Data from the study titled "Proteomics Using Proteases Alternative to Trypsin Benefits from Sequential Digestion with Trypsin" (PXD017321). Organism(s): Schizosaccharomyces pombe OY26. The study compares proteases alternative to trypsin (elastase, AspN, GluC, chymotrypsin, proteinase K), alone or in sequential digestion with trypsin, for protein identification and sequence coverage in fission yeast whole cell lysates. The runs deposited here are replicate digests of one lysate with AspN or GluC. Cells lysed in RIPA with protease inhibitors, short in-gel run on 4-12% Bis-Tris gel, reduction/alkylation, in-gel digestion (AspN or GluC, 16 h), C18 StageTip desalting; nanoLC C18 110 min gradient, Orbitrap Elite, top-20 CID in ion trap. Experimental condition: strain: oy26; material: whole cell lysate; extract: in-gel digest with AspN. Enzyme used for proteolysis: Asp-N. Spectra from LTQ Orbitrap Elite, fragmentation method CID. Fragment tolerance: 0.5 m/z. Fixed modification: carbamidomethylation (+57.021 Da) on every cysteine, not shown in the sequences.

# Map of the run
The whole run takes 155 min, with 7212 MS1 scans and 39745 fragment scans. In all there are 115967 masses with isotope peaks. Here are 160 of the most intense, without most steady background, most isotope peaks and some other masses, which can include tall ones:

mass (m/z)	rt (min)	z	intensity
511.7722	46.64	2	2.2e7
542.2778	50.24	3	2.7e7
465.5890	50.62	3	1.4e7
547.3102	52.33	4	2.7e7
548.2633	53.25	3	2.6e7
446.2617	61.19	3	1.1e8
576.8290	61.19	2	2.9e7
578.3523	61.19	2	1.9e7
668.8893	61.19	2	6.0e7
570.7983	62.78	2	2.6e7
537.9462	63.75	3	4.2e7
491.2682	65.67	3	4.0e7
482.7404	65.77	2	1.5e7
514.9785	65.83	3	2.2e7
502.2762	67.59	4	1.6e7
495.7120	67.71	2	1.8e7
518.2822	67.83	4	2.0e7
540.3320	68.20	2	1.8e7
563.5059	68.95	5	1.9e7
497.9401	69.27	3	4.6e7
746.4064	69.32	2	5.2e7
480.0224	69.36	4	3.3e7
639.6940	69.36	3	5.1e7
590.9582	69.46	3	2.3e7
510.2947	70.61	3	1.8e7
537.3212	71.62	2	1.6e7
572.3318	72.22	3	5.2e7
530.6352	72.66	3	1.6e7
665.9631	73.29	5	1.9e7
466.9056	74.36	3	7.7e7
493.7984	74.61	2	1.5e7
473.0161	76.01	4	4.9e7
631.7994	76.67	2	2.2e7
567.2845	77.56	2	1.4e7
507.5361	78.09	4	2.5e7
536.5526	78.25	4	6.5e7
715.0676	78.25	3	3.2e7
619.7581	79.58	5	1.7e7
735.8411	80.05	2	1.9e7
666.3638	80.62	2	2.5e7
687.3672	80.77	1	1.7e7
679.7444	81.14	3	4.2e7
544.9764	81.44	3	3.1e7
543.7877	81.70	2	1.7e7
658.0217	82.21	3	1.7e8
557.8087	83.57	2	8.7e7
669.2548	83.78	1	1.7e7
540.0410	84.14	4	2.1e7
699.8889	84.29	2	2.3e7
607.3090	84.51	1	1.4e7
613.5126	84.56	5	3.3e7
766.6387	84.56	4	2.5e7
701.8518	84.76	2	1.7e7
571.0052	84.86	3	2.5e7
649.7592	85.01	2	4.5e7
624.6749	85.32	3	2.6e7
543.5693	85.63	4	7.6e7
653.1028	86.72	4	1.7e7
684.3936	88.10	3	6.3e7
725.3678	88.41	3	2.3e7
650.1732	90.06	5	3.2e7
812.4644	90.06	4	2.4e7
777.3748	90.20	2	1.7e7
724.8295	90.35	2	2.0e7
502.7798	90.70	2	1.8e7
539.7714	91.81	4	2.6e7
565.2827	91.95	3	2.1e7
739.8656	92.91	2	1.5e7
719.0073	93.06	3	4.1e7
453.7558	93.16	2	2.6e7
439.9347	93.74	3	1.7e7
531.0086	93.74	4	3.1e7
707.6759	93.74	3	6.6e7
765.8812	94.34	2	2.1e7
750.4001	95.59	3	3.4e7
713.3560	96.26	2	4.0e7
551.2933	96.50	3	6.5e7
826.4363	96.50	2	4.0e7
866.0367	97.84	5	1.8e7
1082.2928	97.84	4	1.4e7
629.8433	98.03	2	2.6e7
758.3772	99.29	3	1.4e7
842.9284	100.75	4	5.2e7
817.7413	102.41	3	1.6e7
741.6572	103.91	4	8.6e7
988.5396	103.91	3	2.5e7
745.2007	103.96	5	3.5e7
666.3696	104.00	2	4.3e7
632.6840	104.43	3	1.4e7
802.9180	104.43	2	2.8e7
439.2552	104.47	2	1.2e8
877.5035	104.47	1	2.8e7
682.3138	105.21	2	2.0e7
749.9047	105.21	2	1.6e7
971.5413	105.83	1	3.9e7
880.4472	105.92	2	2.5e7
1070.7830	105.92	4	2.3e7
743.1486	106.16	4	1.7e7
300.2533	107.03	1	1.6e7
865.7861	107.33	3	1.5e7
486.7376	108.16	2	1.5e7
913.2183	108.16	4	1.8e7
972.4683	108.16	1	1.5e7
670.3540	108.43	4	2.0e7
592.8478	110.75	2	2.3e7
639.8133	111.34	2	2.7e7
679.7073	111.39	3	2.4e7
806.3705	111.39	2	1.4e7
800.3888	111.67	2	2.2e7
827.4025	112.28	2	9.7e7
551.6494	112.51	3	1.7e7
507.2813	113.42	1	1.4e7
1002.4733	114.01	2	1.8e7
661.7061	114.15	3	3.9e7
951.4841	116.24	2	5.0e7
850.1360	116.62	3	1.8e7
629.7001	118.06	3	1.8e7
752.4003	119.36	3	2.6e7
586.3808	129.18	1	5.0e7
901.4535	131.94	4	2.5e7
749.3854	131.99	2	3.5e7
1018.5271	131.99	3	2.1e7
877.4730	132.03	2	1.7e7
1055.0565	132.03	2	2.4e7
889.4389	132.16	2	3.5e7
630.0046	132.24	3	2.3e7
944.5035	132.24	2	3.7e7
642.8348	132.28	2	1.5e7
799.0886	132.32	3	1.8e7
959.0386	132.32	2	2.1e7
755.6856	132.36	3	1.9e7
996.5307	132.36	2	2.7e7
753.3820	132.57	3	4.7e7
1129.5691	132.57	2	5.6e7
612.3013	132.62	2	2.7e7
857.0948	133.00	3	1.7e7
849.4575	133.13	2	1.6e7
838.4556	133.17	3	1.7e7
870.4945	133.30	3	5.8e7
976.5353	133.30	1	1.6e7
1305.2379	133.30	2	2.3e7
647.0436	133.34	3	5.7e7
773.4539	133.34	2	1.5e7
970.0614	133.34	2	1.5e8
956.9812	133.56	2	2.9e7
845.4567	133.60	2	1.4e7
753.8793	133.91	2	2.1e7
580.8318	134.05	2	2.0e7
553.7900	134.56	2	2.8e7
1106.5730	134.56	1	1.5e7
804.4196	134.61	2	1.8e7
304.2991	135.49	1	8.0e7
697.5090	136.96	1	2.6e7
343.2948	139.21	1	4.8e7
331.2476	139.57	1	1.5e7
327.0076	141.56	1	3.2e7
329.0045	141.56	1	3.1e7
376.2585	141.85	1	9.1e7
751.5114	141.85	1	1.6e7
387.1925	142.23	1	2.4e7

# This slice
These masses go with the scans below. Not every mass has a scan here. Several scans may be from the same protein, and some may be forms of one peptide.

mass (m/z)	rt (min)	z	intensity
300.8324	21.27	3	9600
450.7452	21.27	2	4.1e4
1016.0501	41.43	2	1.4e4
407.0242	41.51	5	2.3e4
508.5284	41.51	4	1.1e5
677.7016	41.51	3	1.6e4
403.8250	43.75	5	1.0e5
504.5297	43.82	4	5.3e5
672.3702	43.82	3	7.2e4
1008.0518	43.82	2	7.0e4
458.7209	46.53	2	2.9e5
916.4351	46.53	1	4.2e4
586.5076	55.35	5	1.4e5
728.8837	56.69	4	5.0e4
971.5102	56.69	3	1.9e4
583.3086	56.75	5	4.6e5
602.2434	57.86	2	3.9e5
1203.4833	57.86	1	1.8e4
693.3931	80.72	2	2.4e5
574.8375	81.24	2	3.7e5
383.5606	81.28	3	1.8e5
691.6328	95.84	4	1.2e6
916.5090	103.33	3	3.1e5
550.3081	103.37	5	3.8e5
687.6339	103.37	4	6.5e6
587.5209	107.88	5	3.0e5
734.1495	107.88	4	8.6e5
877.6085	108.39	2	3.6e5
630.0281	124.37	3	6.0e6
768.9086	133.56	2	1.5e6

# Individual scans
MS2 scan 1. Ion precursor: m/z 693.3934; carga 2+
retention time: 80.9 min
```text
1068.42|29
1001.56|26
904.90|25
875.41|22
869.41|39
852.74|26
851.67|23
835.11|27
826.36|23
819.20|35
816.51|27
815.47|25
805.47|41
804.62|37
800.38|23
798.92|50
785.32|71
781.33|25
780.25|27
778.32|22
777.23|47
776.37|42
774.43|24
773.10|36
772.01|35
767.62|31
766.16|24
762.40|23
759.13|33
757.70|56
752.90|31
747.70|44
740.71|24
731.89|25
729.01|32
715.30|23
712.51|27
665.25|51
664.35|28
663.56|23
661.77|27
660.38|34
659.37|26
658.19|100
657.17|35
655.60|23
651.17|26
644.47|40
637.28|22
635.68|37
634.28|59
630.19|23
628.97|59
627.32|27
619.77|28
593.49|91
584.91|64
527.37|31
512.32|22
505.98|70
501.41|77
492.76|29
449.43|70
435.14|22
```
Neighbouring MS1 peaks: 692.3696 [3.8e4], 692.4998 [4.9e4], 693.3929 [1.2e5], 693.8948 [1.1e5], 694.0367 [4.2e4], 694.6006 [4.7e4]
Top hit: (ac)-SAPSPFIKKLAAN - 98%
Explained peaks:
```text
1068.42|29 unknown
1001.56|26 y9
904.90|25 unknown
875.41|22 unknown
869.41|39 unknown
852.74|26 unknown
851.67|23 unknown
835.11|27 unknown
826.36|23 unknown
819.20|35 unknown
816.51|27 unknown
815.47|25 unknown
805.47|41 unknown
804.62|37 unknown
800.38|23 unknown
798.92|50 unknown
785.32|71 unknown
781.33|25 unknown
780.25|27 unknown
778.32|22 unknown
777.23|47 unknown
776.37|42 unknown
774.43|24 unknown
773.10|36 unknown
772.01|35 unknown
767.62|31 unknown
766.16|24 unknown
762.40|23 unknown
759.13|33 unknown
757.70|56 y7
752.90|31 unknown
747.70|44 unknown
740.71|24 unknown
731.89|25 unknown
729.01|32 unknown
715.30|23 unknown
712.51|27 unknown
665.25|51 unknown
664.35|28 unknown
663.56|23 unknown
661.77|27 unknown
660.38|34 unknown
659.37|26 unknown
658.19|100 unknown
657.17|35 unknown
655.60|23 unknown
651.17|26 unknown
644.47|40 y6
637.28|22 unknown
635.68|37 unknown
634.28|59 unknown
630.19|23 unknown
628.97|59 y12²⁺
627.32|27 unknown
619.77|28 unknown
593.49|91 y11²⁺
584.91|64 unknown
527.37|31 unknown
512.32|22 unknown
505.98|70 unknown
501.41|77 y9²⁺
492.76|29 unknown
449.43|70 unknown
435.14|22 unknown
```

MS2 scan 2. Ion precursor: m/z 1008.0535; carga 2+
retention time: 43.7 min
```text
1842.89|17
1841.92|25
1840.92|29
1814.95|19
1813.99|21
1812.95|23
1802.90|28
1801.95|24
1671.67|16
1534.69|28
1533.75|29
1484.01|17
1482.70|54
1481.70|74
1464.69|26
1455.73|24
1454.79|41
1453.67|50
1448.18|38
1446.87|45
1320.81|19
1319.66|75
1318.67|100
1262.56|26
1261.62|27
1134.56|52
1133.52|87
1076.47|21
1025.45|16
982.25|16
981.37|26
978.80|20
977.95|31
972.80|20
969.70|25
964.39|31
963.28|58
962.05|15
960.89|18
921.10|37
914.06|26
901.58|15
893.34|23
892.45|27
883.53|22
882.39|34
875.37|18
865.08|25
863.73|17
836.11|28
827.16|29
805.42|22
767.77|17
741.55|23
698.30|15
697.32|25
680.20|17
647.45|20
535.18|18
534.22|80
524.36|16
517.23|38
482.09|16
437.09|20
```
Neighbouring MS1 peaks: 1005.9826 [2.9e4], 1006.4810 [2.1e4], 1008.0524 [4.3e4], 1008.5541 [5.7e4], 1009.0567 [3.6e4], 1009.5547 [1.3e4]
Top hit: GRMHSKGKGIASSALPYVR - 99%
Explained peaks:
```text
1842.89|17 unknown
1841.92|25 b18 13C
1840.92|29 b18
1814.95|19 unknown
1813.99|21 unknown
1812.95|23 a18
1802.90|28 y17 13C
1801.95|24 y17
1671.67|16 unknown
1534.69|28 y15 13C
1533.75|29 y15
1484.01|17 unknown
1482.70|54 b15 13C
1481.70|74 b15
1464.69|26 b15-NH3
1455.73|24 unknown
1454.79|41 unknown
1453.67|50 unknown
1448.18|38 unknown
1446.87|45 y14
1320.81|19 unknown
1319.66|75 y13 13C
1318.67|100 y13
1262.56|26 y12 13C
1261.62|27 y12
1134.56|52 y11 13C
1133.52|87 y11
1076.47|21 y10
1025.45|16 unknown
982.25|16 unknown
981.37|26 unknown
978.80|20 unknown
977.95|31 unknown
972.80|20 unknown
969.70|25 unknown
964.39|31 y9 13C
963.28|58 y9
962.05|15 unknown
960.89|18 unknown
921.10|37 b18²⁺
914.06|26 unknown
901.58|15 y17²⁺
893.34|23 unknown
892.45|27 y8
883.53|22 b8 13C
882.39|34 b8
875.37|18 y8-NH3
865.08|25 unknown
863.73|17 unknown
836.11|28 y16²⁺
827.16|29 unknown
805.42|22 y7
767.77|17 unknown
741.55|23 b15²⁺
698.30|15 unknown
697.32|25 b6
680.20|17 b6-NH3
647.45|20 y5
535.18|18 y4 13C
534.22|80 y4
524.36|16 unknown
517.23|38 y4-NH3
482.09|16 b4
437.09|20 y3
```

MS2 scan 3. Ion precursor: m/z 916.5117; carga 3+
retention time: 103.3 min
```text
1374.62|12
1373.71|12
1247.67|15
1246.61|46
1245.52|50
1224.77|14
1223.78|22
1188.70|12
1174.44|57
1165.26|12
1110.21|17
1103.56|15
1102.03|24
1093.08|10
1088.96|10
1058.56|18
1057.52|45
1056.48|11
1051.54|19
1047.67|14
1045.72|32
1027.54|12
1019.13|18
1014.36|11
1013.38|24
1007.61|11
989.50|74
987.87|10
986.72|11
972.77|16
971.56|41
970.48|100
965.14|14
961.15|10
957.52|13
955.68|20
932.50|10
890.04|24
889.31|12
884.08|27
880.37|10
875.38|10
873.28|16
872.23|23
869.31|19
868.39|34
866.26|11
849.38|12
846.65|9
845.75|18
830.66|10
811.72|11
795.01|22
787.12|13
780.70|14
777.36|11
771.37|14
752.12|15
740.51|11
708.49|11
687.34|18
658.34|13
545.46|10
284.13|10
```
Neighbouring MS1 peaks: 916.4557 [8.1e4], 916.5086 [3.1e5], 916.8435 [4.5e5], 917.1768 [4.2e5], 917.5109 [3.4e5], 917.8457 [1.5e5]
Top hit: DSVVEQILKFSKKGMSPSQIGVTLR - 99%
Explained peaks:
```text
1374.62|12 b12
1373.71|12 y13
1247.67|15 unknown
1246.61|46 unknown
1245.52|50 y12
1224.77|14 unknown
1223.78|22 y22²⁺
1188.70|12 unknown
1174.44|57 y21²⁺
1165.26|12 unknown
1110.21|17 unknown
1103.56|15 unknown
1102.03|24 b20²⁺
1093.08|10 b20-H2O²⁺
1088.96|10 unknown
1058.56|18 y10 13C
1057.52|45 y10
1056.48|11 unknown
1051.54|19 unknown
1047.67|14 unknown
1045.72|32 y19²⁺ or b19²⁺
1027.54|12 unknown
1019.13|18 unknown
1014.36|11 unknown
1013.38|24 unknown
1007.61|11 unknown
989.50|74 y18²⁺
987.87|10 unknown
986.72|11 unknown
972.77|16 unknown
971.56|41 y9 13C
970.48|100 y9
965.14|14 unknown
961.15|10 unknown
957.52|13 unknown
955.68|20 unknown
932.50|10 y17²⁺
890.04|24 unknown
889.31|12 b16²⁺
884.08|27 unknown
880.37|10 b16-H2O²⁺
875.38|10 unknown
873.28|16 unknown
872.23|23 unknown
869.31|19 unknown
868.39|34 y16²⁺
866.26|11 unknown
849.38|12 y23³⁺
846.65|9 unknown
845.75|18 b15²⁺
830.66|10 unknown
811.72|11 unknown
795.01|22 y15²⁺
787.12|13 unknown
780.70|14 unknown
777.36|11 unknown
771.37|14 b7 or b14-H2O²⁺
752.12|15 b13²⁺
740.51|11 unknown
708.49|11 unknown
687.34|18 y13²⁺
658.34|13 y6
545.46|10 unknown
284.13|10 unknown
```

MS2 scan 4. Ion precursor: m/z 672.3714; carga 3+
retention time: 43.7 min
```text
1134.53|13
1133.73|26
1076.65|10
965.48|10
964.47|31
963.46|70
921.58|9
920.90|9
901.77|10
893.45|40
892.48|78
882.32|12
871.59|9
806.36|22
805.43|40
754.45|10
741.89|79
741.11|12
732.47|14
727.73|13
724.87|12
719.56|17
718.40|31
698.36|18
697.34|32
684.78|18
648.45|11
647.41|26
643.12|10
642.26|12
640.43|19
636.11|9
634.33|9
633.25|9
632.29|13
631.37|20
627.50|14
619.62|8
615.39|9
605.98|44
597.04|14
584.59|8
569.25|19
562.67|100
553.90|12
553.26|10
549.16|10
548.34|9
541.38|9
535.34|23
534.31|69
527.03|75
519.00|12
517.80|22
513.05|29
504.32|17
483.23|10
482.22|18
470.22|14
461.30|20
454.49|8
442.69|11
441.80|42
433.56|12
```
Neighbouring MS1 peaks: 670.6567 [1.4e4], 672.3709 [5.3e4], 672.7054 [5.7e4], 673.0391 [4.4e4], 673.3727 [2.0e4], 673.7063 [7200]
The same neutral mass as scan 2, at another charge and at about the same time. Shared peaks include scan 2's b18²⁺, y4, y5, y7, y8, y9, y10 and y17²⁺.
Top hit: GRMHSKGKGIASSALPYVR - 99%
Explained peaks:
```text
1134.53|13 unknown
1133.73|26 unknown
1076.65|10 y10
965.48|10 unknown
964.47|31 y9 13C
963.46|70 y9
921.58|9 unknown
920.90|9 b18²⁺
901.77|10 y17²⁺
893.45|40 y8 13C
892.48|78 y8
882.32|12 unknown
871.59|9 b17²⁺
806.36|22 y7 13C
805.43|40 y7
754.45|10 b7
741.89|79 b15²⁺
741.11|12 unknown
732.47|14 unknown
727.73|13 unknown
724.87|12 unknown
719.56|17 y6 13C
718.40|31 y6
698.36|18 b6 13C
697.34|32 b6
684.78|18 b14²⁺
648.45|11 y5 13C
647.41|26 y5
643.12|10 unknown
642.26|12 unknown
640.43|19 b13-H2O²⁺
636.11|9 unknown
634.33|9 unknown
633.25|9 unknown
632.29|13 unknown
631.37|20 y12²⁺
627.50|14 unknown
619.62|8 unknown
615.39|9 unknown
605.98|44 b12²⁺
597.04|14 unknown
584.59|8 unknown
569.25|19 b5
562.67|100 b11²⁺
553.90|12 unknown
553.26|10 unknown
549.16|10 unknown
548.34|9 unknown
541.38|9 unknown
535.34|23 y4 13C
534.31|69 y4
527.03|75 b10²⁺
519.00|12 unknown
517.80|22 unknown
513.05|29 unknown
504.32|17 unknown
483.23|10 unknown
482.22|18 b4 or y9²⁺
470.22|14 b9²⁺
461.30|20 unknown
454.49|8 unknown
442.69|11 unknown
441.80|42 b8²⁺
433.56|12 unknown
```

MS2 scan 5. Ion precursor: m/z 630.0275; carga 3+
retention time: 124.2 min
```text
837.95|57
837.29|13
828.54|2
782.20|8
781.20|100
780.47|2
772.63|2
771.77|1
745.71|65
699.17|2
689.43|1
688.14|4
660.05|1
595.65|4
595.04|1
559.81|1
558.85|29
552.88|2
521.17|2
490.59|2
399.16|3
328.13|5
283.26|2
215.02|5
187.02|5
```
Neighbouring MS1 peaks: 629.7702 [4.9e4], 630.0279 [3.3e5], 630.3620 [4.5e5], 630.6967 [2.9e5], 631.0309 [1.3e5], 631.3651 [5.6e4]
Top hit: unassigned

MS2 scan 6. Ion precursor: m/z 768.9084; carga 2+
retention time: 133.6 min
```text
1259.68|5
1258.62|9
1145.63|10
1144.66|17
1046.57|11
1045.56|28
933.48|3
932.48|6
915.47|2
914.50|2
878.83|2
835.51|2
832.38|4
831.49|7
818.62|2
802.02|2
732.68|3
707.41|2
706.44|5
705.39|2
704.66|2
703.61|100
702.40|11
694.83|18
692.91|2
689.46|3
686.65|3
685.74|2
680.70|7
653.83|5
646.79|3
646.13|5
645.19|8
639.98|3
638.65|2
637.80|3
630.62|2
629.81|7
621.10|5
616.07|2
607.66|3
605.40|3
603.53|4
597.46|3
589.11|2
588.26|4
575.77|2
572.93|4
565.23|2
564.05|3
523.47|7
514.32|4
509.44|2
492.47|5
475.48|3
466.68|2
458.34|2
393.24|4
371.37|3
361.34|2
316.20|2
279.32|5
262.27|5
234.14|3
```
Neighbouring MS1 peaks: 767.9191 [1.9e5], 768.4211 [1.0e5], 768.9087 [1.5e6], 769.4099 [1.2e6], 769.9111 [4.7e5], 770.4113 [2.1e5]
Top hit: DVRTMVETIVNFI - 99%
Explained peaks:
```text
1259.68|5 b11 13C
1258.62|9 b11
1145.63|10 b10 13C
1144.66|17 b10
1046.57|11 b9 13C
1045.56|28 b9
933.48|3 b8 13C
932.48|6 b8
915.47|2 unknown
914.50|2 b8-H2O
878.83|2 unknown
835.51|2 y7
832.38|4 b7 13C
831.49|7 b7
818.62|2 unknown
802.02|2 unknown
732.68|3 unknown
707.41|2 y6 13C
706.44|5 y6
705.39|2 unknown
704.66|2 unknown
703.61|100 b12²⁺
702.40|11 b6
694.83|18 unknown
692.91|2 unknown
689.46|3 y6-NH3
686.65|3 unknown
685.74|2 unknown
680.70|7 unknown
653.83|5 unknown
646.79|3 unknown
646.13|5 unknown
645.19|8 unknown
639.98|3 unknown
638.65|2 unknown
637.80|3 unknown
630.62|2 unknown
629.81|7 unknown
621.10|5 unknown
616.07|2 unknown
607.66|3 unknown
605.40|3 y5
603.53|4 unknown
597.46|3 unknown
589.11|2 unknown
588.26|4 unknown
575.77|2 unknown
572.93|4 unknown
565.23|2 unknown
564.05|3 unknown
523.47|7 unknown
514.32|4 unknown
509.44|2 unknown
492.47|5 y4
475.48|3 unknown
466.68|2 unknown
458.34|2 unknown
393.24|4 y3
371.37|3 b3
361.34|2 unknown
316.20|2 unknown
279.32|5 y2
262.27|5 unknown
234.14|3 unknown
```

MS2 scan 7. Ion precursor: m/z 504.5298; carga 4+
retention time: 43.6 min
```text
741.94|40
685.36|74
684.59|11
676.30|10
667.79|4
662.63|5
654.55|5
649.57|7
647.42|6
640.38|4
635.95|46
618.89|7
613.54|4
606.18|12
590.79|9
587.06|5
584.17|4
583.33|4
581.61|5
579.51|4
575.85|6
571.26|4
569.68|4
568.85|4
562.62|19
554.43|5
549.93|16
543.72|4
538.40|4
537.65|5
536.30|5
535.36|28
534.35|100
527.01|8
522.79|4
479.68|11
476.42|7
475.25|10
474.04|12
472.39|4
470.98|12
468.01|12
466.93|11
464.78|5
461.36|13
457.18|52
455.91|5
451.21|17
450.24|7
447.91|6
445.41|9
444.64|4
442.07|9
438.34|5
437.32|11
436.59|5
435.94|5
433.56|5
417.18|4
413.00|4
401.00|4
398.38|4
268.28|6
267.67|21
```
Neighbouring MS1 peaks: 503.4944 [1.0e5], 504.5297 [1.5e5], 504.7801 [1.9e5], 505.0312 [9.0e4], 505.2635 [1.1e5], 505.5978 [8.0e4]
Same neutral mass as scan 4, at another charge and at about the same time. Recurring here: that scan's b8²⁺, b10²⁺, b11²⁺, b12²⁺, y4 and y5.
Top hit: GRMHSKGKGIASSALPYVR - 99%
Explained peaks:
```text
741.94|40 unknown
685.36|74 unknown
684.59|11 unknown
676.30|10 unknown
667.79|4 unknown
662.63|5 unknown
654.55|5 unknown
649.57|7 unknown
647.42|6 y5
640.38|4 unknown
635.95|46 unknown
618.89|7 unknown
613.54|4 unknown
606.18|12 b12²⁺
590.79|9 unknown
587.06|5 unknown
584.17|4 unknown
583.33|4 unknown
581.61|5 unknown
579.51|4 unknown
575.85|6 unknown
571.26|4 unknown
569.68|4 unknown
568.85|4 unknown
562.62|19 b11²⁺
554.43|5 unknown
549.93|16 unknown
543.72|4 unknown
538.40|4 unknown
537.65|5 unknown
536.30|5 unknown
535.36|28 y4 13C
534.35|100 y4
527.01|8 b10²⁺
522.79|4 unknown
479.68|11 unknown
476.42|7 unknown
475.25|10 unknown
474.04|12 unknown
472.39|4 unknown
470.98|12 unknown
468.01|12 unknown
466.93|11 unknown
464.78|5 unknown
461.36|13 b9-H2O²⁺
457.18|52 b14³⁺
455.91|5 unknown
451.21|17 unknown
450.24|7 unknown
447.91|6 unknown
445.41|9 unknown
444.64|4 unknown
442.07|9 b8²⁺
438.34|5 unknown
437.32|11 y3
436.59|5 unknown
435.94|5 unknown
433.56|5 unknown
417.18|4 unknown
413.00|4 unknown
401.00|4 unknown
398.38|4 unknown
268.28|6 unknown
267.67|21 y4²⁺
```

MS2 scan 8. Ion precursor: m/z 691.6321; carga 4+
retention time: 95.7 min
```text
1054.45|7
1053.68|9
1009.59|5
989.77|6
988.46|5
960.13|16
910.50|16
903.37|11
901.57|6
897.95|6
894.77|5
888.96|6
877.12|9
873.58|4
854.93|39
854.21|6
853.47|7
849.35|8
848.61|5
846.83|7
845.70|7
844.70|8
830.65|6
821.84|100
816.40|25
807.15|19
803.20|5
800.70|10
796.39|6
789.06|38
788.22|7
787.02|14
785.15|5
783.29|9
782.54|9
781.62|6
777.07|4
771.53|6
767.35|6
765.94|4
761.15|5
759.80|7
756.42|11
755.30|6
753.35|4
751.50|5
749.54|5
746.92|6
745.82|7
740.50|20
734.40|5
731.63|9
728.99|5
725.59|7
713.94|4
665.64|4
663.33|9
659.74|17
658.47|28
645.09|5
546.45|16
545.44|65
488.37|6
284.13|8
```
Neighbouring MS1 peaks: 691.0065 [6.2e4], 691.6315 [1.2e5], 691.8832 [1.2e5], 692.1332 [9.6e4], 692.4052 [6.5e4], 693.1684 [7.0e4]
Relative to scan 3, this peptide measures about 15.99 Da heavier. Shifted by that mass, divided by the ion's charge: scan 3's b15²⁺ to 854.21, y15²⁺ to 803.20, y23³⁺ to 854.93.
Top hit: DSVVEQILKFSKKGM(ox)SPSQIGVTLR - 99%
Explained peaks:
```text
1054.45|7 unknown
1053.68|9 b19²⁺ or y19²⁺
1009.59|5 unknown
989.77|6 b18²⁺
988.46|5 unknown
960.13|16 unknown
910.50|16 unknown
903.37|11 unknown
901.57|6 unknown
897.95|6 unknown
894.77|5 unknown
888.96|6 unknown
877.12|9 unknown
873.58|4 y8
854.93|39 y23³⁺
854.21|6 b15²⁺
853.47|7 unknown
849.35|8 unknown
848.61|5 unknown
846.83|7 unknown
845.70|7 unknown
844.70|8 unknown
830.65|6 unknown
821.84|100 y22³⁺
816.40|25 unknown
807.15|19 unknown
803.20|5 y15²⁺
800.70|10 unknown
796.39|6 unknown
789.06|38 unknown
788.22|7 unknown
787.02|14 unknown
785.15|5 unknown
783.29|9 unknown
782.54|9 unknown
781.62|6 unknown
777.07|4 unknown
771.53|6 unknown
767.35|6 unknown
765.94|4 unknown
761.15|5 unknown
759.80|7 unknown
756.42|11 unknown
755.30|6 unknown
753.35|4 unknown
751.50|5 unknown
749.54|5 unknown
746.92|6 unknown
745.82|7 unknown
740.50|20 unknown
734.40|5 unknown
731.63|9 unknown
728.99|5 unknown
725.59|7 unknown
713.94|4 unknown
665.64|4 unknown
663.33|9 unknown
659.74|17 unknown
658.47|28 y6 or b6
645.09|5 unknown
546.45|16 y5 13C
545.44|65 y5
488.37|6 y4
284.13|8 unknown
```

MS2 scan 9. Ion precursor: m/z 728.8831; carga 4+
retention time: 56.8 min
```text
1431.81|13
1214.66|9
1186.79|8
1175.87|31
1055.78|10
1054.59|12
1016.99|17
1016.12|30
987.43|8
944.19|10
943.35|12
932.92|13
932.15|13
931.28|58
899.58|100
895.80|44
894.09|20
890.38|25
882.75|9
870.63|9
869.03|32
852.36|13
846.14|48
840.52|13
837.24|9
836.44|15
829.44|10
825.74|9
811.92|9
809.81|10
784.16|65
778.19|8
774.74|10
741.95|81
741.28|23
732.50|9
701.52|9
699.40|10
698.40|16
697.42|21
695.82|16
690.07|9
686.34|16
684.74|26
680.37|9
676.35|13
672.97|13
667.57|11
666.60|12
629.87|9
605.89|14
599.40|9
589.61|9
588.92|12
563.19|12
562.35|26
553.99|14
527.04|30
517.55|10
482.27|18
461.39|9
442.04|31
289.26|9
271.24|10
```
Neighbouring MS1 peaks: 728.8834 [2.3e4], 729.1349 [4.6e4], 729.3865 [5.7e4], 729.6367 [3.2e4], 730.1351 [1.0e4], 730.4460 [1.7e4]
Compared with scan 2, the neutral mass is about 897.41 Da heavier. The peaks in common include scan 2's b4, b6 and b15²⁺. Shifted by that mass: scan 2's y4 to 1431.81 (y12 here).
Top hit: GRMHSKGKGIASSALPYVRSPPAWCKA - 99%
Explained peaks:
```text
1431.81|13 y12
1214.66|9 unknown
1186.79|8 unknown
1175.87|31 unknown
1055.78|10 y9-H2O 13C
1054.59|12 y9-H2O
1016.99|17 unknown
1016.12|30 y19²⁺
987.43|8 y18²⁺
944.19|10 unknown
943.35|12 unknown
932.92|13 unknown
932.15|13 unknown
931.28|58 y17²⁺
899.58|100 b25³⁺
895.80|44 y16²⁺
894.09|20 unknown
890.38|25 unknown
882.75|9 unknown
870.63|9 unknown
869.03|32 unknown
852.36|13 y15²⁺
846.14|48 b24³⁺
840.52|13 unknown
837.24|9 unknown
836.44|15 unknown
829.44|10 y7
825.74|9 unknown
811.92|9 unknown
809.81|10 unknown
784.16|65 b23³⁺
778.19|8 unknown
774.74|10 unknown
741.95|81 unknown
741.28|23 b15²⁺
732.50|9 y6 or b15-H2O²⁺
701.52|9 unknown
699.40|10 unknown
698.40|16 unknown
697.42|21 b6
695.82|16 unknown
690.07|9 unknown
686.34|16 unknown
684.74|26 b14²⁺
680.37|9 b6-NH3
676.35|13 unknown
672.97|13 unknown
667.57|11 unknown
666.60|12 b19³⁺
629.87|9 unknown
605.89|14 b12²⁺
599.40|9 unknown
589.61|9 unknown
588.92|12 unknown
563.19|12 unknown
562.35|26 unknown
553.99|14 unknown
527.04|30 b10²⁺ or b16³⁺
517.55|10 unknown
482.27|18 b4
461.39|9 unknown
442.04|31 b8²⁺
289.26|9 unknown
271.24|10 unknown
```

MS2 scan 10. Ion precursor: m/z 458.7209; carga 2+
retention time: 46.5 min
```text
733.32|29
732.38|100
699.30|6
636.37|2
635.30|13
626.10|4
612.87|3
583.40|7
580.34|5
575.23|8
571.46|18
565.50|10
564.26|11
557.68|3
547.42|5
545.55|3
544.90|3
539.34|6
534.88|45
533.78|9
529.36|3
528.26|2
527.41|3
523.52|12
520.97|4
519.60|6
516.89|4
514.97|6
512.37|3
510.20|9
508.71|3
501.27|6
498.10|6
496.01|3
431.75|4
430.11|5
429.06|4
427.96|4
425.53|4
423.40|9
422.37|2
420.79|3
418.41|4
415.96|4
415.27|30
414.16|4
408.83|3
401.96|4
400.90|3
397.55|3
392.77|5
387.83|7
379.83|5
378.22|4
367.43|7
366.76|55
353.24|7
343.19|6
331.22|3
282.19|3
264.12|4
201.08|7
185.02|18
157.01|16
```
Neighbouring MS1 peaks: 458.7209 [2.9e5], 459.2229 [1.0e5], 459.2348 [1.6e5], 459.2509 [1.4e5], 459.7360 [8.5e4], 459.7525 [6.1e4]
Top hit: SPPAWCKA - 99%
Explained peaks:
```text
733.32|29 y6 13C
732.38|100 y6
699.30|6 b6
636.37|2 y5 13C
635.30|13 y5
626.10|4 unknown
612.87|3 unknown
583.40|7 unknown
580.34|5 unknown
575.23|8 unknown
571.46|18 unknown
565.50|10 unknown
564.26|11 y4
557.68|3 unknown
547.42|5 unknown
545.55|3 unknown
544.90|3 unknown
539.34|6 b5
534.88|45 unknown
533.78|9 unknown
529.36|3 unknown
528.26|2 unknown
527.41|3 unknown
523.52|12 unknown
520.97|4 unknown
519.60|6 unknown
516.89|4 unknown
514.97|6 unknown
512.37|3 unknown
510.20|9 unknown
508.71|3 unknown
501.27|6 unknown
498.10|6 unknown
496.01|3 unknown
431.75|4 unknown
430.11|5 unknown
429.06|4 unknown
427.96|4 unknown
425.53|4 unknown
423.40|9 unknown
422.37|2 unknown
420.79|3 unknown
418.41|4 unknown
415.96|4 unknown
415.27|30 y7²⁺
414.16|4 unknown
408.83|3 unknown
401.96|4 unknown
400.90|3 unknown
397.55|3 unknown
392.77|5 unknown
387.83|7 unknown
379.83|5 unknown
378.22|4 y3
367.43|7 unknown
366.76|55 y6²⁺
353.24|7 b4
343.19|6 unknown
331.22|3 unknown
282.19|3 b3
264.12|4 b3-H2O
201.08|7 unknown
185.02|18 b2
157.01|16 a2
```

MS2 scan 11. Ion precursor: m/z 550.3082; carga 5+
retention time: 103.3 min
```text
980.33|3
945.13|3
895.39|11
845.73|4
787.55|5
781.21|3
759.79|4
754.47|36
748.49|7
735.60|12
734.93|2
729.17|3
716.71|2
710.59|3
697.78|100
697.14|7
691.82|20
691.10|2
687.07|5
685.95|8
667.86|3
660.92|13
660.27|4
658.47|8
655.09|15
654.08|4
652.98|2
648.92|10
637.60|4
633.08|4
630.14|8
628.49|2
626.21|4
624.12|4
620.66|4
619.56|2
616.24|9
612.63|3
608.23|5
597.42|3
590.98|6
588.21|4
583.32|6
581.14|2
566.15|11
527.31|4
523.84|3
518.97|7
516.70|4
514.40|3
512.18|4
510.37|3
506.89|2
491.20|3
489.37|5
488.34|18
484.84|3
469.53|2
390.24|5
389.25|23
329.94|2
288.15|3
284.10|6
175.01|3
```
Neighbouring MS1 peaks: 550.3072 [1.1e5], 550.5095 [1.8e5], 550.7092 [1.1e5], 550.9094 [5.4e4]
Top hit: DSVVEQILKFSKKGMSPSQIGVTLR - 99%
Explained peaks:
```text
980.33|3 unknown
945.13|3 unknown
895.39|11 unknown
845.73|4 unknown
787.55|5 unknown
781.21|3 unknown
759.79|4 unknown
754.47|36 b21³⁺ or b7-NH3
748.49|7 unknown
735.60|12 unknown
734.93|2 unknown
729.17|3 unknown
716.71|2 unknown
710.59|3 unknown
697.78|100 y19³⁺ or b19³⁺
697.14|7 unknown
691.82|20 unknown
691.10|2 unknown
687.07|5 unknown
685.95|8 unknown
667.86|3 unknown
660.92|13 unknown
660.27|4 unknown
658.47|8 unknown
655.09|15 b18³⁺
654.08|4 unknown
652.98|2 unknown
648.92|10 b18-H2O³⁺
637.60|4 unknown
633.08|4 unknown
630.14|8 unknown
628.49|2 unknown
626.21|4 unknown
624.12|4 unknown
620.66|4 unknown
619.56|2 unknown
616.24|9 y17-H2O³⁺
612.63|3 unknown
608.23|5 unknown
597.42|3 unknown
590.98|6 unknown
588.21|4 unknown
583.32|6 unknown
581.14|2 unknown
566.15|11 unknown
527.31|4 y5-H2O
523.84|3 unknown
518.97|7 unknown
516.70|4 unknown
514.40|3 unknown
512.18|4 unknown
510.37|3 unknown
506.89|2 unknown
491.20|3 unknown
489.37|5 y4 13C
488.34|18 y4
484.84|3 unknown
469.53|2 unknown
390.24|5 y3 13C
389.25|23 y3
329.94|2 unknown
288.15|3 y2
284.10|6 unknown
175.01|3 unknown
```

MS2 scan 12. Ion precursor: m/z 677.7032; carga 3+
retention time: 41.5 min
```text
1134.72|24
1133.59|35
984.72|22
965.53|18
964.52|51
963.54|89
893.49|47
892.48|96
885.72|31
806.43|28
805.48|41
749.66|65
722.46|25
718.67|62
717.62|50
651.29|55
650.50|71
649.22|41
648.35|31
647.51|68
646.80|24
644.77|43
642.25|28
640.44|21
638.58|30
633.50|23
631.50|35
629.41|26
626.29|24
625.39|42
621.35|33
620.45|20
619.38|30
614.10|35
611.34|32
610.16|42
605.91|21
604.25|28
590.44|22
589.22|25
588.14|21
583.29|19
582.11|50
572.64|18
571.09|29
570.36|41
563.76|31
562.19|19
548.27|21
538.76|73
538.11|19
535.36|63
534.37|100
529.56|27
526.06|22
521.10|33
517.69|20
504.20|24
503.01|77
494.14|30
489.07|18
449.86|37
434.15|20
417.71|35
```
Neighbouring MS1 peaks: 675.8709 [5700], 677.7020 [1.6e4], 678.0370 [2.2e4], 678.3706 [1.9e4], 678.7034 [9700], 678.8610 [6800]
Compared with scan 2, this peptide measures about 16.00 Da heavier. Recurring here: scan 2's y4, y5, y7, y8, y9 and y11. Moved by the same mass, divided by the ion's charge: that scan's b15²⁺ to 749.66.
Top hit: GRM(ox)HSKGKGIASSALPYVR - 98%
Explained peaks:
```text
1134.72|24 y11 13C
1133.59|35 y11
984.72|22 unknown
965.53|18 unknown
964.52|51 y9 13C
963.54|89 y9
893.49|47 y8 13C
892.48|96 y8
885.72|31 unknown
806.43|28 y7 13C
805.48|41 y7
749.66|65 b15²⁺
722.46|25 unknown
718.67|62 unknown
717.62|50 unknown
651.29|55 unknown
650.50|71 unknown
649.22|41 unknown
648.35|31 y5 13C
647.51|68 y5
646.80|24 unknown
644.77|43 unknown
642.25|28 unknown
640.44|21 unknown
638.58|30 unknown
633.50|23 unknown
631.50|35 y12²⁺
629.41|26 y5-H2O
626.29|24 unknown
625.39|42 unknown
621.35|33 unknown
620.45|20 unknown
619.38|30 unknown
614.10|35 b12²⁺
611.34|32 unknown
610.16|42 unknown
605.91|21 unknown
604.25|28 unknown
590.44|22 unknown
589.22|25 unknown
588.14|21 unknown
583.29|19 unknown
582.11|50 unknown
572.64|18 unknown
571.09|29 unknown
570.36|41 b11²⁺
563.76|31 unknown
562.19|19 unknown
548.27|21 unknown
538.76|73 y10²⁺
538.11|19 unknown
535.36|63 unknown
534.37|100 y4
529.56|27 unknown
526.06|22 b10-H2O²⁺
521.10|33 unknown
517.69|20 unknown
504.20|24 unknown
503.01|77 unknown
494.14|30 unknown
489.07|18 unknown
449.86|37 b8²⁺
434.15|20 unknown
417.71|35 unknown
```

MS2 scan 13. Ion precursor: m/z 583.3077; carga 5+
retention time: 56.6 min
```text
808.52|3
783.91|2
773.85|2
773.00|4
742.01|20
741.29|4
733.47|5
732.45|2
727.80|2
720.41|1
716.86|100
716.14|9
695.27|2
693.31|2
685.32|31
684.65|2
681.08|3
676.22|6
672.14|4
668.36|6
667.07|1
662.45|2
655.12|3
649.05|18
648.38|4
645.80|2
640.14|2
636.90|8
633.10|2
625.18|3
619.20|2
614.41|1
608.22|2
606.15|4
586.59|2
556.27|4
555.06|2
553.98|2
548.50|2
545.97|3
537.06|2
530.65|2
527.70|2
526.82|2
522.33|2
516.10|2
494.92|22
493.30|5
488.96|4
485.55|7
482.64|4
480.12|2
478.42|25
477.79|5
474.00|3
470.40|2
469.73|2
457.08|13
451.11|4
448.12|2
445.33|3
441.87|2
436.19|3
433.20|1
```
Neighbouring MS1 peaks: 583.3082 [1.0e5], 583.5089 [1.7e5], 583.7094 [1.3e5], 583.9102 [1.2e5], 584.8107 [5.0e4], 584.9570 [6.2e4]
Top hit: GRMHSKGKGIASSALPYVRSPPAWCKA - 99%
Explained peaks:
```text
808.52|3 unknown
783.91|2 unknown
773.85|2 unknown
773.00|4 unknown
742.01|20 unknown
741.29|4 unknown
733.47|5 unknown
732.45|2 unknown
727.80|2 unknown
720.41|1 unknown
716.86|100 unknown
716.14|9 unknown
695.27|2 unknown
693.31|2 unknown
685.32|31 b14²⁺
684.65|2 unknown
681.08|3 unknown
676.22|6 unknown
672.14|4 unknown
668.36|6 unknown
667.07|1 unknown
662.45|2 unknown
655.12|3 unknown
649.05|18 unknown
648.38|4 unknown
645.80|2 unknown
640.14|2 unknown
636.90|8 unknown
633.10|2 unknown
625.18|3 unknown
619.20|2 unknown
614.41|1 unknown
608.22|2 unknown
606.15|4 unknown
586.59|2 unknown
556.27|4 unknown
555.06|2 unknown
553.98|2 unknown
548.50|2 unknown
545.97|3 unknown
537.06|2 unknown
530.65|2 unknown
527.70|2 unknown
526.82|2 unknown
522.33|2 unknown
516.10|2 unknown
494.92|22 b15³⁺
493.30|5 unknown
488.96|4 unknown
485.55|7 unknown
482.64|4 unknown
480.12|2 unknown
478.42|25 unknown
477.79|5 unknown
474.00|3 unknown
470.40|2 unknown
469.73|2 unknown
457.08|13 b14³⁺
451.11|4 unknown
448.12|2 unknown
445.33|3 unknown
441.87|2 unknown
436.19|3 unknown
433.20|1 unknown
```

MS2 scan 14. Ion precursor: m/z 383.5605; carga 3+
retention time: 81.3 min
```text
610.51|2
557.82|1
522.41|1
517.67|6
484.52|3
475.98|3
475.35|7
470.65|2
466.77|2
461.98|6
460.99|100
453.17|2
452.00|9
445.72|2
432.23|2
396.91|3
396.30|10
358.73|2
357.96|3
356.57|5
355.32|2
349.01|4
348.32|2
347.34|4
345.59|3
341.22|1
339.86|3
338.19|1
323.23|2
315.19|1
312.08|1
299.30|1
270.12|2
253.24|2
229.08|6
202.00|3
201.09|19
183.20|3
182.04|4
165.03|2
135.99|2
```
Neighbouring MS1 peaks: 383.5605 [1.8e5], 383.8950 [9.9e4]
Top hit: DLELRKLVY - 99%
Explained peaks:
```text
610.51|2 unknown
557.82|1 unknown
522.41|1 unknown
517.67|6 unknown
484.52|3 b8²⁺
475.98|3 unknown
475.35|7 unknown
470.65|2 unknown
466.77|2 unknown
461.98|6 unknown
460.99|100 y7²⁺
453.17|2 unknown
452.00|9 y7-H2O²⁺
445.72|2 unknown
432.23|2 unknown
396.91|3 unknown
396.30|10 y6²⁺
358.73|2 unknown
357.96|3 unknown
356.57|5 unknown
355.32|2 unknown
349.01|4 unknown
348.32|2 unknown
347.34|4 unknown
345.59|3 unknown
341.22|1 unknown
339.86|3 unknown
338.19|1 unknown
323.23|2 unknown
315.19|1 unknown
312.08|1 unknown
299.30|1 unknown
270.12|2 unknown
253.24|2 unknown
229.08|6 b2
202.00|3 unknown
201.09|19 a2
183.20|3 unknown
182.04|4 y1
165.03|2 unknown
135.99|2 unknown
```

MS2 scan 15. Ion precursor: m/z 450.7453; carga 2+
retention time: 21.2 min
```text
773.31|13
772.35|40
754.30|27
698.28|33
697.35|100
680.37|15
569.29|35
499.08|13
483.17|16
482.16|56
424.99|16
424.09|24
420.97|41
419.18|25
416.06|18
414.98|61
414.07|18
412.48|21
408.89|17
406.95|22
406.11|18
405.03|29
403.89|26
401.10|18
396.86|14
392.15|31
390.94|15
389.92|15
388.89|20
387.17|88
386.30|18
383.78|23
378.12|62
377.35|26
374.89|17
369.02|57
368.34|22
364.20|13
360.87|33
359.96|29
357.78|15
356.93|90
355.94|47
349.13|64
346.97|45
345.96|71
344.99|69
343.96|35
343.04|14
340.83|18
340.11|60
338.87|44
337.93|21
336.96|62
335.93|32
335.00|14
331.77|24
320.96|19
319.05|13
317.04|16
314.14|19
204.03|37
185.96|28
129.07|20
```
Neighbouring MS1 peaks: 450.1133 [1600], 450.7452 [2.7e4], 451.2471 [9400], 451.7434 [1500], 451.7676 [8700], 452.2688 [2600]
Compared with scan 4, this peptide measures about 1114.62 Da lighter. Recurring here: that scan's b5, b6 and b7.
Top hit: GRMHSKGK - 99%
Explained peaks:
```text
773.31|13 unknown
772.35|40 unknown
754.30|27 b7
698.28|33 b6 13C
697.35|100 b6
680.37|15 b6-NH3
569.29|35 b5
499.08|13 unknown
483.17|16 b4 13C
482.16|56 b4
424.99|16 unknown
424.09|24 unknown
420.97|41 unknown
419.18|25 y4
416.06|18 unknown
414.98|61 unknown
414.07|18 unknown
412.48|21 unknown
408.89|17 unknown
406.95|22 unknown
406.11|18 unknown
405.03|29 unknown
403.89|26 unknown
401.10|18 unknown
396.86|14 unknown
392.15|31 unknown
390.94|15 unknown
389.92|15 unknown
388.89|20 unknown
387.17|88 unknown
386.30|18 unknown
383.78|23 unknown
378.12|62 unknown
377.35|26 unknown
374.89|17 unknown
369.02|57 unknown
368.34|22 unknown
364.20|13 unknown
360.87|33 unknown
359.96|29 unknown
357.78|15 unknown
356.93|90 unknown
355.94|47 unknown
349.13|64 unknown
346.97|45 unknown
345.96|71 unknown
344.99|69 b3
343.96|35 unknown
343.04|14 unknown
340.83|18 unknown
340.11|60 unknown
338.87|44 unknown
337.93|21 unknown
336.96|62 unknown
335.93|32 unknown
335.00|14 unknown
331.77|24 unknown
320.96|19 unknown
319.05|13 unknown
317.04|16 a3
314.14|19 y3-H2O
204.03|37 y2
185.96|28 a2 or y2-H2O
129.07|20 y1-H2O
```

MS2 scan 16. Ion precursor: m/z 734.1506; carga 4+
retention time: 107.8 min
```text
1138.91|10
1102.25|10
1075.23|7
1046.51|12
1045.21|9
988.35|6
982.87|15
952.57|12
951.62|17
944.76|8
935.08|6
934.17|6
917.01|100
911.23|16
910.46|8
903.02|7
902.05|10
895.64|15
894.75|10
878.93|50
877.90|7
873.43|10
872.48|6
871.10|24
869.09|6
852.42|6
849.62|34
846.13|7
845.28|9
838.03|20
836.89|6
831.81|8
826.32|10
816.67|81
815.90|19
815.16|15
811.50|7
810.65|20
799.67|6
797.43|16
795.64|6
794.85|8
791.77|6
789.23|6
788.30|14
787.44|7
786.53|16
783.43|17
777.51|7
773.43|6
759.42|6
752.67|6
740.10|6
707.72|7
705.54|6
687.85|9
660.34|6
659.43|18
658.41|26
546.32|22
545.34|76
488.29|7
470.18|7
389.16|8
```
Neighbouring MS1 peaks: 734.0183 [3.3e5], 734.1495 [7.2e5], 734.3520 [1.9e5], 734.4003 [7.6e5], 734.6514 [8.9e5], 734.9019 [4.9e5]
Compared with scan 3, the neutral mass is about 186.06 Da heavier. The peaks in common include that scan's y6 and y15²⁺. Shifted by that mass, divided by the ion's charge: scan 3's b13²⁺ to 845.28 (b15²⁺ here).
Top hit: DADSVVEQILKFSKKGMSPSQIGVTLR - 99%
Explained peaks:
```text
1138.91|10 b21²⁺
1102.25|10 unknown
1075.23|7 unknown
1046.51|12 unknown
1045.21|9 unknown
988.35|6 unknown
982.87|15 b18²⁺
952.57|12 unknown
951.62|17 unknown
944.76|8 unknown
935.08|6 unknown
934.17|6 unknown
917.01|100 unknown
911.23|16 unknown
910.46|8 unknown
903.02|7 unknown
902.05|10 unknown
895.64|15 unknown
894.75|10 unknown
878.93|50 unknown
877.90|7 unknown
873.43|10 y8 or b16²⁺
872.48|6 unknown
871.10|24 unknown
869.09|6 unknown
852.42|6 unknown
849.62|34 unknown
846.13|7 unknown
845.28|9 b15²⁺
838.03|20 unknown
836.89|6 unknown
831.81|8 unknown
826.32|10 b8-H2O
816.67|81 unknown
815.90|19 unknown
815.16|15 unknown
811.50|7 unknown
810.65|20 unknown
799.67|6 unknown
797.43|16 b22³⁺
795.64|6 unknown
794.85|8 y15²⁺
791.77|6 unknown
789.23|6 unknown
788.30|14 unknown
787.44|7 y7 13C
786.53|16 y7
783.43|17 y21³⁺
777.51|7 unknown
773.43|6 unknown
759.42|6 unknown
752.67|6 unknown
740.10|6 unknown
707.72|7 unknown
705.54|6 unknown
687.85|9 y13²⁺ or b19³⁺
660.34|6 unknown
659.43|18 unknown
658.41|26 y6
546.32|22 y5 13C
545.34|76 y5
488.29|7 unknown
470.18|7 unknown
389.16|8 y3 or b4
```

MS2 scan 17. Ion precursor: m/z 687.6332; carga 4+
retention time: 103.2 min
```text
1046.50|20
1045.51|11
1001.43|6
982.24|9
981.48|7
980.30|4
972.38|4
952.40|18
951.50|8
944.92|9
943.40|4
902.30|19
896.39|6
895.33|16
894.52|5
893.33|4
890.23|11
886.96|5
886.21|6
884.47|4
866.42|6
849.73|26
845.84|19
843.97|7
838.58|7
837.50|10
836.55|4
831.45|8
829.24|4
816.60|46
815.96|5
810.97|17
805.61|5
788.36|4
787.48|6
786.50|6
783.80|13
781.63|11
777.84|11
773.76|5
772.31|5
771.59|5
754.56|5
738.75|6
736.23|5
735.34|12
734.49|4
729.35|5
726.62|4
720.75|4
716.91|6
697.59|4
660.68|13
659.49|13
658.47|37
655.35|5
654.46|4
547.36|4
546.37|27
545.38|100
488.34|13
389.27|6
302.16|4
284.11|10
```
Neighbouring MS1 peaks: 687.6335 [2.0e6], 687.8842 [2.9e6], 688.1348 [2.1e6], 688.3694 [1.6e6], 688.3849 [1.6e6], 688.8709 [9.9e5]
Against scan 8, the neutral mass is about 16.00 Da lighter. The peaks in common include scan 8's y4 and y5. Shifted by that mass, divided by the ion's charge: that scan's b15²⁺ to 845.84, y22³⁺ to 816.60.
Top hit: DSVVEQILKFSKKGMSPSQIGVTLR - 90%
Explained peaks:
```text
1046.50|20 unknown
1045.51|11 b19²⁺ or y19²⁺
1001.43|6 unknown
982.24|9 unknown
981.48|7 unknown
980.30|4 unknown
972.38|4 unknown
952.40|18 unknown
951.50|8 unknown
944.92|9 unknown
943.40|4 unknown
902.30|19 unknown
896.39|6 unknown
895.33|16 unknown
894.52|5 unknown
893.33|4 unknown
890.23|11 unknown
886.96|5 unknown
886.21|6 unknown
884.47|4 b8
866.42|6 unknown
849.73|26 unknown
845.84|19 b15²⁺
843.97|7 unknown
838.58|7 unknown
837.50|10 unknown
836.55|4 unknown
831.45|8 unknown
829.24|4 unknown
816.60|46 y22³⁺
815.96|5 unknown
810.97|17 unknown
805.61|5 unknown
788.36|4 unknown
787.48|6 unknown
786.50|6 y7
783.80|13 unknown
781.63|11 unknown
777.84|11 unknown
773.76|5 unknown
772.31|5 unknown
771.59|5 unknown
754.56|5 unknown
738.75|6 unknown
736.23|5 unknown
735.34|12 b20³⁺
734.49|4 unknown
729.35|5 unknown
726.62|4 unknown
720.75|4 unknown
716.91|6 unknown
697.59|4 unknown
660.68|13 unknown
659.49|13 y6 13C
658.47|37 y6
655.35|5 unknown
654.46|4 unknown
547.36|4 unknown
546.37|27 y5 13C
545.38|100 y5
488.34|13 y4
389.27|6 y3
302.16|4 b3
284.11|10 b3-H2O
```

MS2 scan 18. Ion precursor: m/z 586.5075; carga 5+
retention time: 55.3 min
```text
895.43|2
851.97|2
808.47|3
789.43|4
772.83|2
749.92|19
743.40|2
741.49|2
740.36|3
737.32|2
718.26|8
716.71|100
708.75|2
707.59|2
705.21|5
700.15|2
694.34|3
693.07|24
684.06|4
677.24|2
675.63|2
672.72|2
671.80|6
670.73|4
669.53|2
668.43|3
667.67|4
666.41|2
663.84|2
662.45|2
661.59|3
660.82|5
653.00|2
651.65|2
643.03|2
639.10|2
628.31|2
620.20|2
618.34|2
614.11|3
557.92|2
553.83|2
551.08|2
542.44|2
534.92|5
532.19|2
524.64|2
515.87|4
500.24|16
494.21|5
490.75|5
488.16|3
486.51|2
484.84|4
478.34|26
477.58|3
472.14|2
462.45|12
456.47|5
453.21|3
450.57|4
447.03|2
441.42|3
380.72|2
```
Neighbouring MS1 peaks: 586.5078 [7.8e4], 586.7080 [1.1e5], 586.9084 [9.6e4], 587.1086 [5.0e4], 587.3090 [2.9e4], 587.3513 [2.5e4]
Against scan 13, this peptide measures about 16.00 Da heavier. Moved by the same mass, divided by the ion's charge: that scan's b14²⁺ to 693.07, b14³⁺ to 462.45, b15³⁺ to 500.24.
Top hit: GRM(ox)HSKGKGIASSALPYVRSPPAWCKA - 90%
Explained peaks:
```text
895.43|2 unknown
851.97|2 unknown
808.47|3 unknown
789.43|4 unknown
772.83|2 unknown
749.92|19 unknown
743.40|2 unknown
741.49|2 unknown
740.36|3 unknown
737.32|2 unknown
718.26|8 unknown
716.71|100 y12²⁺
708.75|2 unknown
707.59|2 unknown
705.21|5 unknown
700.15|2 unknown
694.34|3 unknown
693.07|24 b14²⁺
684.06|4 unknown
677.24|2 unknown
675.63|2 unknown
672.72|2 unknown
671.80|6 unknown
670.73|4 unknown
669.53|2 unknown
668.43|3 unknown
667.67|4 unknown
666.41|2 unknown
663.84|2 unknown
662.45|2 unknown
661.59|3 unknown
660.82|5 unknown
653.00|2 unknown
651.65|2 unknown
643.03|2 unknown
639.10|2 unknown
628.31|2 unknown
620.20|2 unknown
618.34|2 unknown
614.11|3 unknown
557.92|2 unknown
553.83|2 unknown
551.08|2 unknown
542.44|2 unknown
534.92|5 unknown
532.19|2 unknown
524.64|2 unknown
515.87|4 unknown
500.24|16 b15³⁺
494.21|5 unknown
490.75|5 unknown
488.16|3 unknown
486.51|2 unknown
484.84|4 unknown
478.34|26 b9²⁺
477.58|3 unknown
472.14|2 unknown
462.45|12 b14³⁺
456.47|5 unknown
453.21|3 unknown
450.57|4 unknown
447.03|2 unknown
441.42|3 unknown
380.72|2 unknown
```

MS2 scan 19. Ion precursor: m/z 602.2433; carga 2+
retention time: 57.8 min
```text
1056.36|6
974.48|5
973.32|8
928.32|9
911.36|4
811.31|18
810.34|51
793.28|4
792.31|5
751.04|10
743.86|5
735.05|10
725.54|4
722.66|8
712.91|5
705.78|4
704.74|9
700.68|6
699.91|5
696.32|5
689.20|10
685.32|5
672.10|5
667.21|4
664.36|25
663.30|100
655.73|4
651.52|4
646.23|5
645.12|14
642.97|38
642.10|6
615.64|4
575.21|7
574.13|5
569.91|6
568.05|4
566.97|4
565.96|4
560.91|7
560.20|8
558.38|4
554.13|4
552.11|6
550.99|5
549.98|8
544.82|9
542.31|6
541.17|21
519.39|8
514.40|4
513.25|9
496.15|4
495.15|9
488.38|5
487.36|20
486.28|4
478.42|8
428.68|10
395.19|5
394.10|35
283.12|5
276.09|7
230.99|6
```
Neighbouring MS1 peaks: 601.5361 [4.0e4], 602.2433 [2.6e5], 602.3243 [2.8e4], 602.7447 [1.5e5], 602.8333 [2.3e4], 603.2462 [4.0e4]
Top hit: DDYFGSNEKE - 99%
Explained peaks:
```text
1056.36|6 b9
974.48|5 y8 13C
973.32|8 y8
928.32|9 b8
911.36|4 b8-NH3
811.31|18 y7 13C
810.34|51 y7
793.28|4 unknown
792.31|5 y7-H2O
751.04|10 unknown
743.86|5 unknown
735.05|10 unknown
725.54|4 unknown
722.66|8 unknown
712.91|5 unknown
705.78|4 unknown
704.74|9 unknown
700.68|6 unknown
699.91|5 unknown
696.32|5 unknown
689.20|10 unknown
685.32|5 b6
672.10|5 unknown
667.21|4 b6-H2O
664.36|25 y6 13C
663.30|100 y6
655.73|4 unknown
651.52|4 unknown
646.23|5 unknown
645.12|14 unknown
642.97|38 unknown
642.10|6 unknown
615.64|4 unknown
575.21|7 unknown
574.13|5 unknown
569.91|6 unknown
568.05|4 unknown
566.97|4 unknown
565.96|4 unknown
560.91|7 unknown
560.20|8 unknown
558.38|4 unknown
554.13|4 unknown
552.11|6 unknown
550.99|5 unknown
549.98|8 unknown
544.82|9 y9²⁺
542.31|6 b4 13C
541.17|21 b4
519.39|8 unknown
514.40|4 unknown
513.25|9 a4
496.15|4 unknown
495.15|9 unknown
488.38|5 unknown
487.36|20 y8²⁺
486.28|4 unknown
478.42|8 unknown
428.68|10 unknown
395.19|5 b3 13C
394.10|35 b3
283.12|5 unknown
276.09|7 y2
230.99|6 b2
```

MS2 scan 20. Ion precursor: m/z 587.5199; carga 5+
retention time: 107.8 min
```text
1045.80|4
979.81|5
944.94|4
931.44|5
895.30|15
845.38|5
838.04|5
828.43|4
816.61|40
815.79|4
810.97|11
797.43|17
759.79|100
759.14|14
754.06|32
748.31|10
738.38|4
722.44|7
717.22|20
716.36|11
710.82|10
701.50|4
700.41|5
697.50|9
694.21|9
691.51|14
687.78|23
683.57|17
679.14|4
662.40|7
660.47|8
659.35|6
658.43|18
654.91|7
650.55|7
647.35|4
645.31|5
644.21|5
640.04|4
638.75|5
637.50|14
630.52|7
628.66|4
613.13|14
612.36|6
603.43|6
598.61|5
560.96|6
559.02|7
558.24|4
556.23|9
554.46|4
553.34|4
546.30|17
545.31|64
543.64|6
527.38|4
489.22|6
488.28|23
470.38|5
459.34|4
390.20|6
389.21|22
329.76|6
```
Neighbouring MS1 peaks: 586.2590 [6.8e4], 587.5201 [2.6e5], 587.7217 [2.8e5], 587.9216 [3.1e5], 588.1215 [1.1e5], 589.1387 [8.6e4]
The same neutral mass as scan 16, in a different charge state and at about the same time. Recurring here: scan 16's b22³⁺, y5 and y6.
Top hit: DADSVVEQILKFSKKGMSPSQIGVTLR - 90%
Explained peaks:
```text
1045.80|4 y19²⁺
979.81|5 unknown
944.94|4 unknown
931.44|5 unknown
895.30|15 unknown
845.38|5 unknown
838.04|5 unknown
828.43|4 unknown
816.61|40 unknown
815.79|4 unknown
810.97|11 unknown
797.43|17 b22³⁺
759.79|100 b21³⁺
759.14|14 unknown
754.06|32 unknown
748.31|10 unknown
738.38|4 unknown
722.44|7 unknown
717.22|20 b13²⁺
716.36|11 b7
710.82|10 unknown
701.50|4 unknown
700.41|5 unknown
697.50|9 y19³⁺
694.21|9 unknown
691.51|14 unknown
687.78|23 y13²⁺ or b19³⁺
683.57|17 unknown
679.14|4 unknown
662.40|7 unknown
660.47|8 unknown
659.35|6 y6 13C
658.43|18 y6
654.91|7 unknown
650.55|7 unknown
647.35|4 unknown
645.31|5 unknown
644.21|5 unknown
640.04|4 unknown
638.75|5 unknown
637.50|14 unknown
630.52|7 unknown
628.66|4 unknown
613.13|14 unknown
612.36|6 unknown
603.43|6 unknown
598.61|5 unknown
560.96|6 unknown
559.02|7 unknown
558.24|4 unknown
556.23|9 unknown
554.46|4 unknown
553.34|4 unknown
546.30|17 y5 13C
545.31|64 y5
543.64|6 unknown
527.38|4 y5-H2O
489.22|6 y4 13C
488.28|23 y4
470.38|5 unknown
459.34|4 unknown
390.20|6 y3 13C
389.21|22 y3
329.76|6 y6²⁺
```

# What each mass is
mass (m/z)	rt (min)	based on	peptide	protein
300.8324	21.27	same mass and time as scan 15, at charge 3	GRMHSKGK	rps13
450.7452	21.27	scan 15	GRMHSKGK	rps13
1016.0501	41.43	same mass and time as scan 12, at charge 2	GRM(ox)HSKGKGIASSALPYVR	rps13
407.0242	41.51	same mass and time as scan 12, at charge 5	GRM(ox)HSKGKGIASSALPYVR	rps13
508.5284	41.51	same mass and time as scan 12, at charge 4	GRM(ox)HSKGKGIASSALPYVR	rps13
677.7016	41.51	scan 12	GRM(ox)HSKGKGIASSALPYVR	rps13
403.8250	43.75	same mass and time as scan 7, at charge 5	GRMHSKGKGIASSALPYVR	rps13
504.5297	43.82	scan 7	GRMHSKGKGIASSALPYVR	rps13
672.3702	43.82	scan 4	GRMHSKGKGIASSALPYVR	rps13
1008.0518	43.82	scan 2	GRMHSKGKGIASSALPYVR	rps13
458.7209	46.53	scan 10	SPPAWCKA	rps13
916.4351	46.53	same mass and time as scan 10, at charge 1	SPPAWCKA	rps13
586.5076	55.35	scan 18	GRM(ox)HSKGKGIASSALPYVRSPPAWCKA	rps13
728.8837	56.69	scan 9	GRMHSKGKGIASSALPYVRSPPAWCKA	rps13
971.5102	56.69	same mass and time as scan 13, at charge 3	GRMHSKGKGIASSALPYVRSPPAWCKA	rps13
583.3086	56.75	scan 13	GRMHSKGKGIASSALPYVRSPPAWCKA	rps13
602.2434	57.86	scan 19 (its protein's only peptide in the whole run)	DDYFGSNEKE	mlo3 (rests on one peptide)
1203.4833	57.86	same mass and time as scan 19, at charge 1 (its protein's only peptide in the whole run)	DDYFGSNEKE	mlo3 (rests on one peptide)
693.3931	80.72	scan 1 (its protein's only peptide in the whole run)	(ac)-SAPSPFIKKLAAN	SPBC9B6.07 (rests on one peptide)
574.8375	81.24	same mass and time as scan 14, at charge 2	DLELRKLVY	SPAC1805.16c
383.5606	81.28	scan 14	DLELRKLVY	SPAC1805.16c
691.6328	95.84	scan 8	DSVVEQILKFSKKGM(ox)SPSQIGVTLR	rps13
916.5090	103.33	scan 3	DSVVEQILKFSKKGMSPSQIGVTLR	rps13
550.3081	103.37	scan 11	DSVVEQILKFSKKGMSPSQIGVTLR	rps13
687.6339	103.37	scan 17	DSVVEQILKFSKKGMSPSQIGVTLR	rps13
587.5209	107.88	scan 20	DADSVVEQILKFSKKGMSPSQIGVTLR	rps13
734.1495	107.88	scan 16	DADSVVEQILKFSKKGMSPSQIGVTLR	rps13
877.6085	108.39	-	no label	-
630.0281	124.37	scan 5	no label	-
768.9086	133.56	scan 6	DVRTMVETIVNFI	SPAC1805.16c

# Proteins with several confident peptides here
- Scans 2, 3, 4, 7, 8, 9, 10, 11, 12, 13, 15, 16, 17, 18 and 20: 6 peptides of Small ribosomal subunit protein uS15 (rps13, P28189). These scans cover residues 2-55 of its 151 residues.
- Scans 6 and 14: 2 peptides of Putative purine nucleoside phosphorylase (SPAC1805.16c, Q9UTG1). These scans cover residues 186-194 and 303-315 of its 315 residues.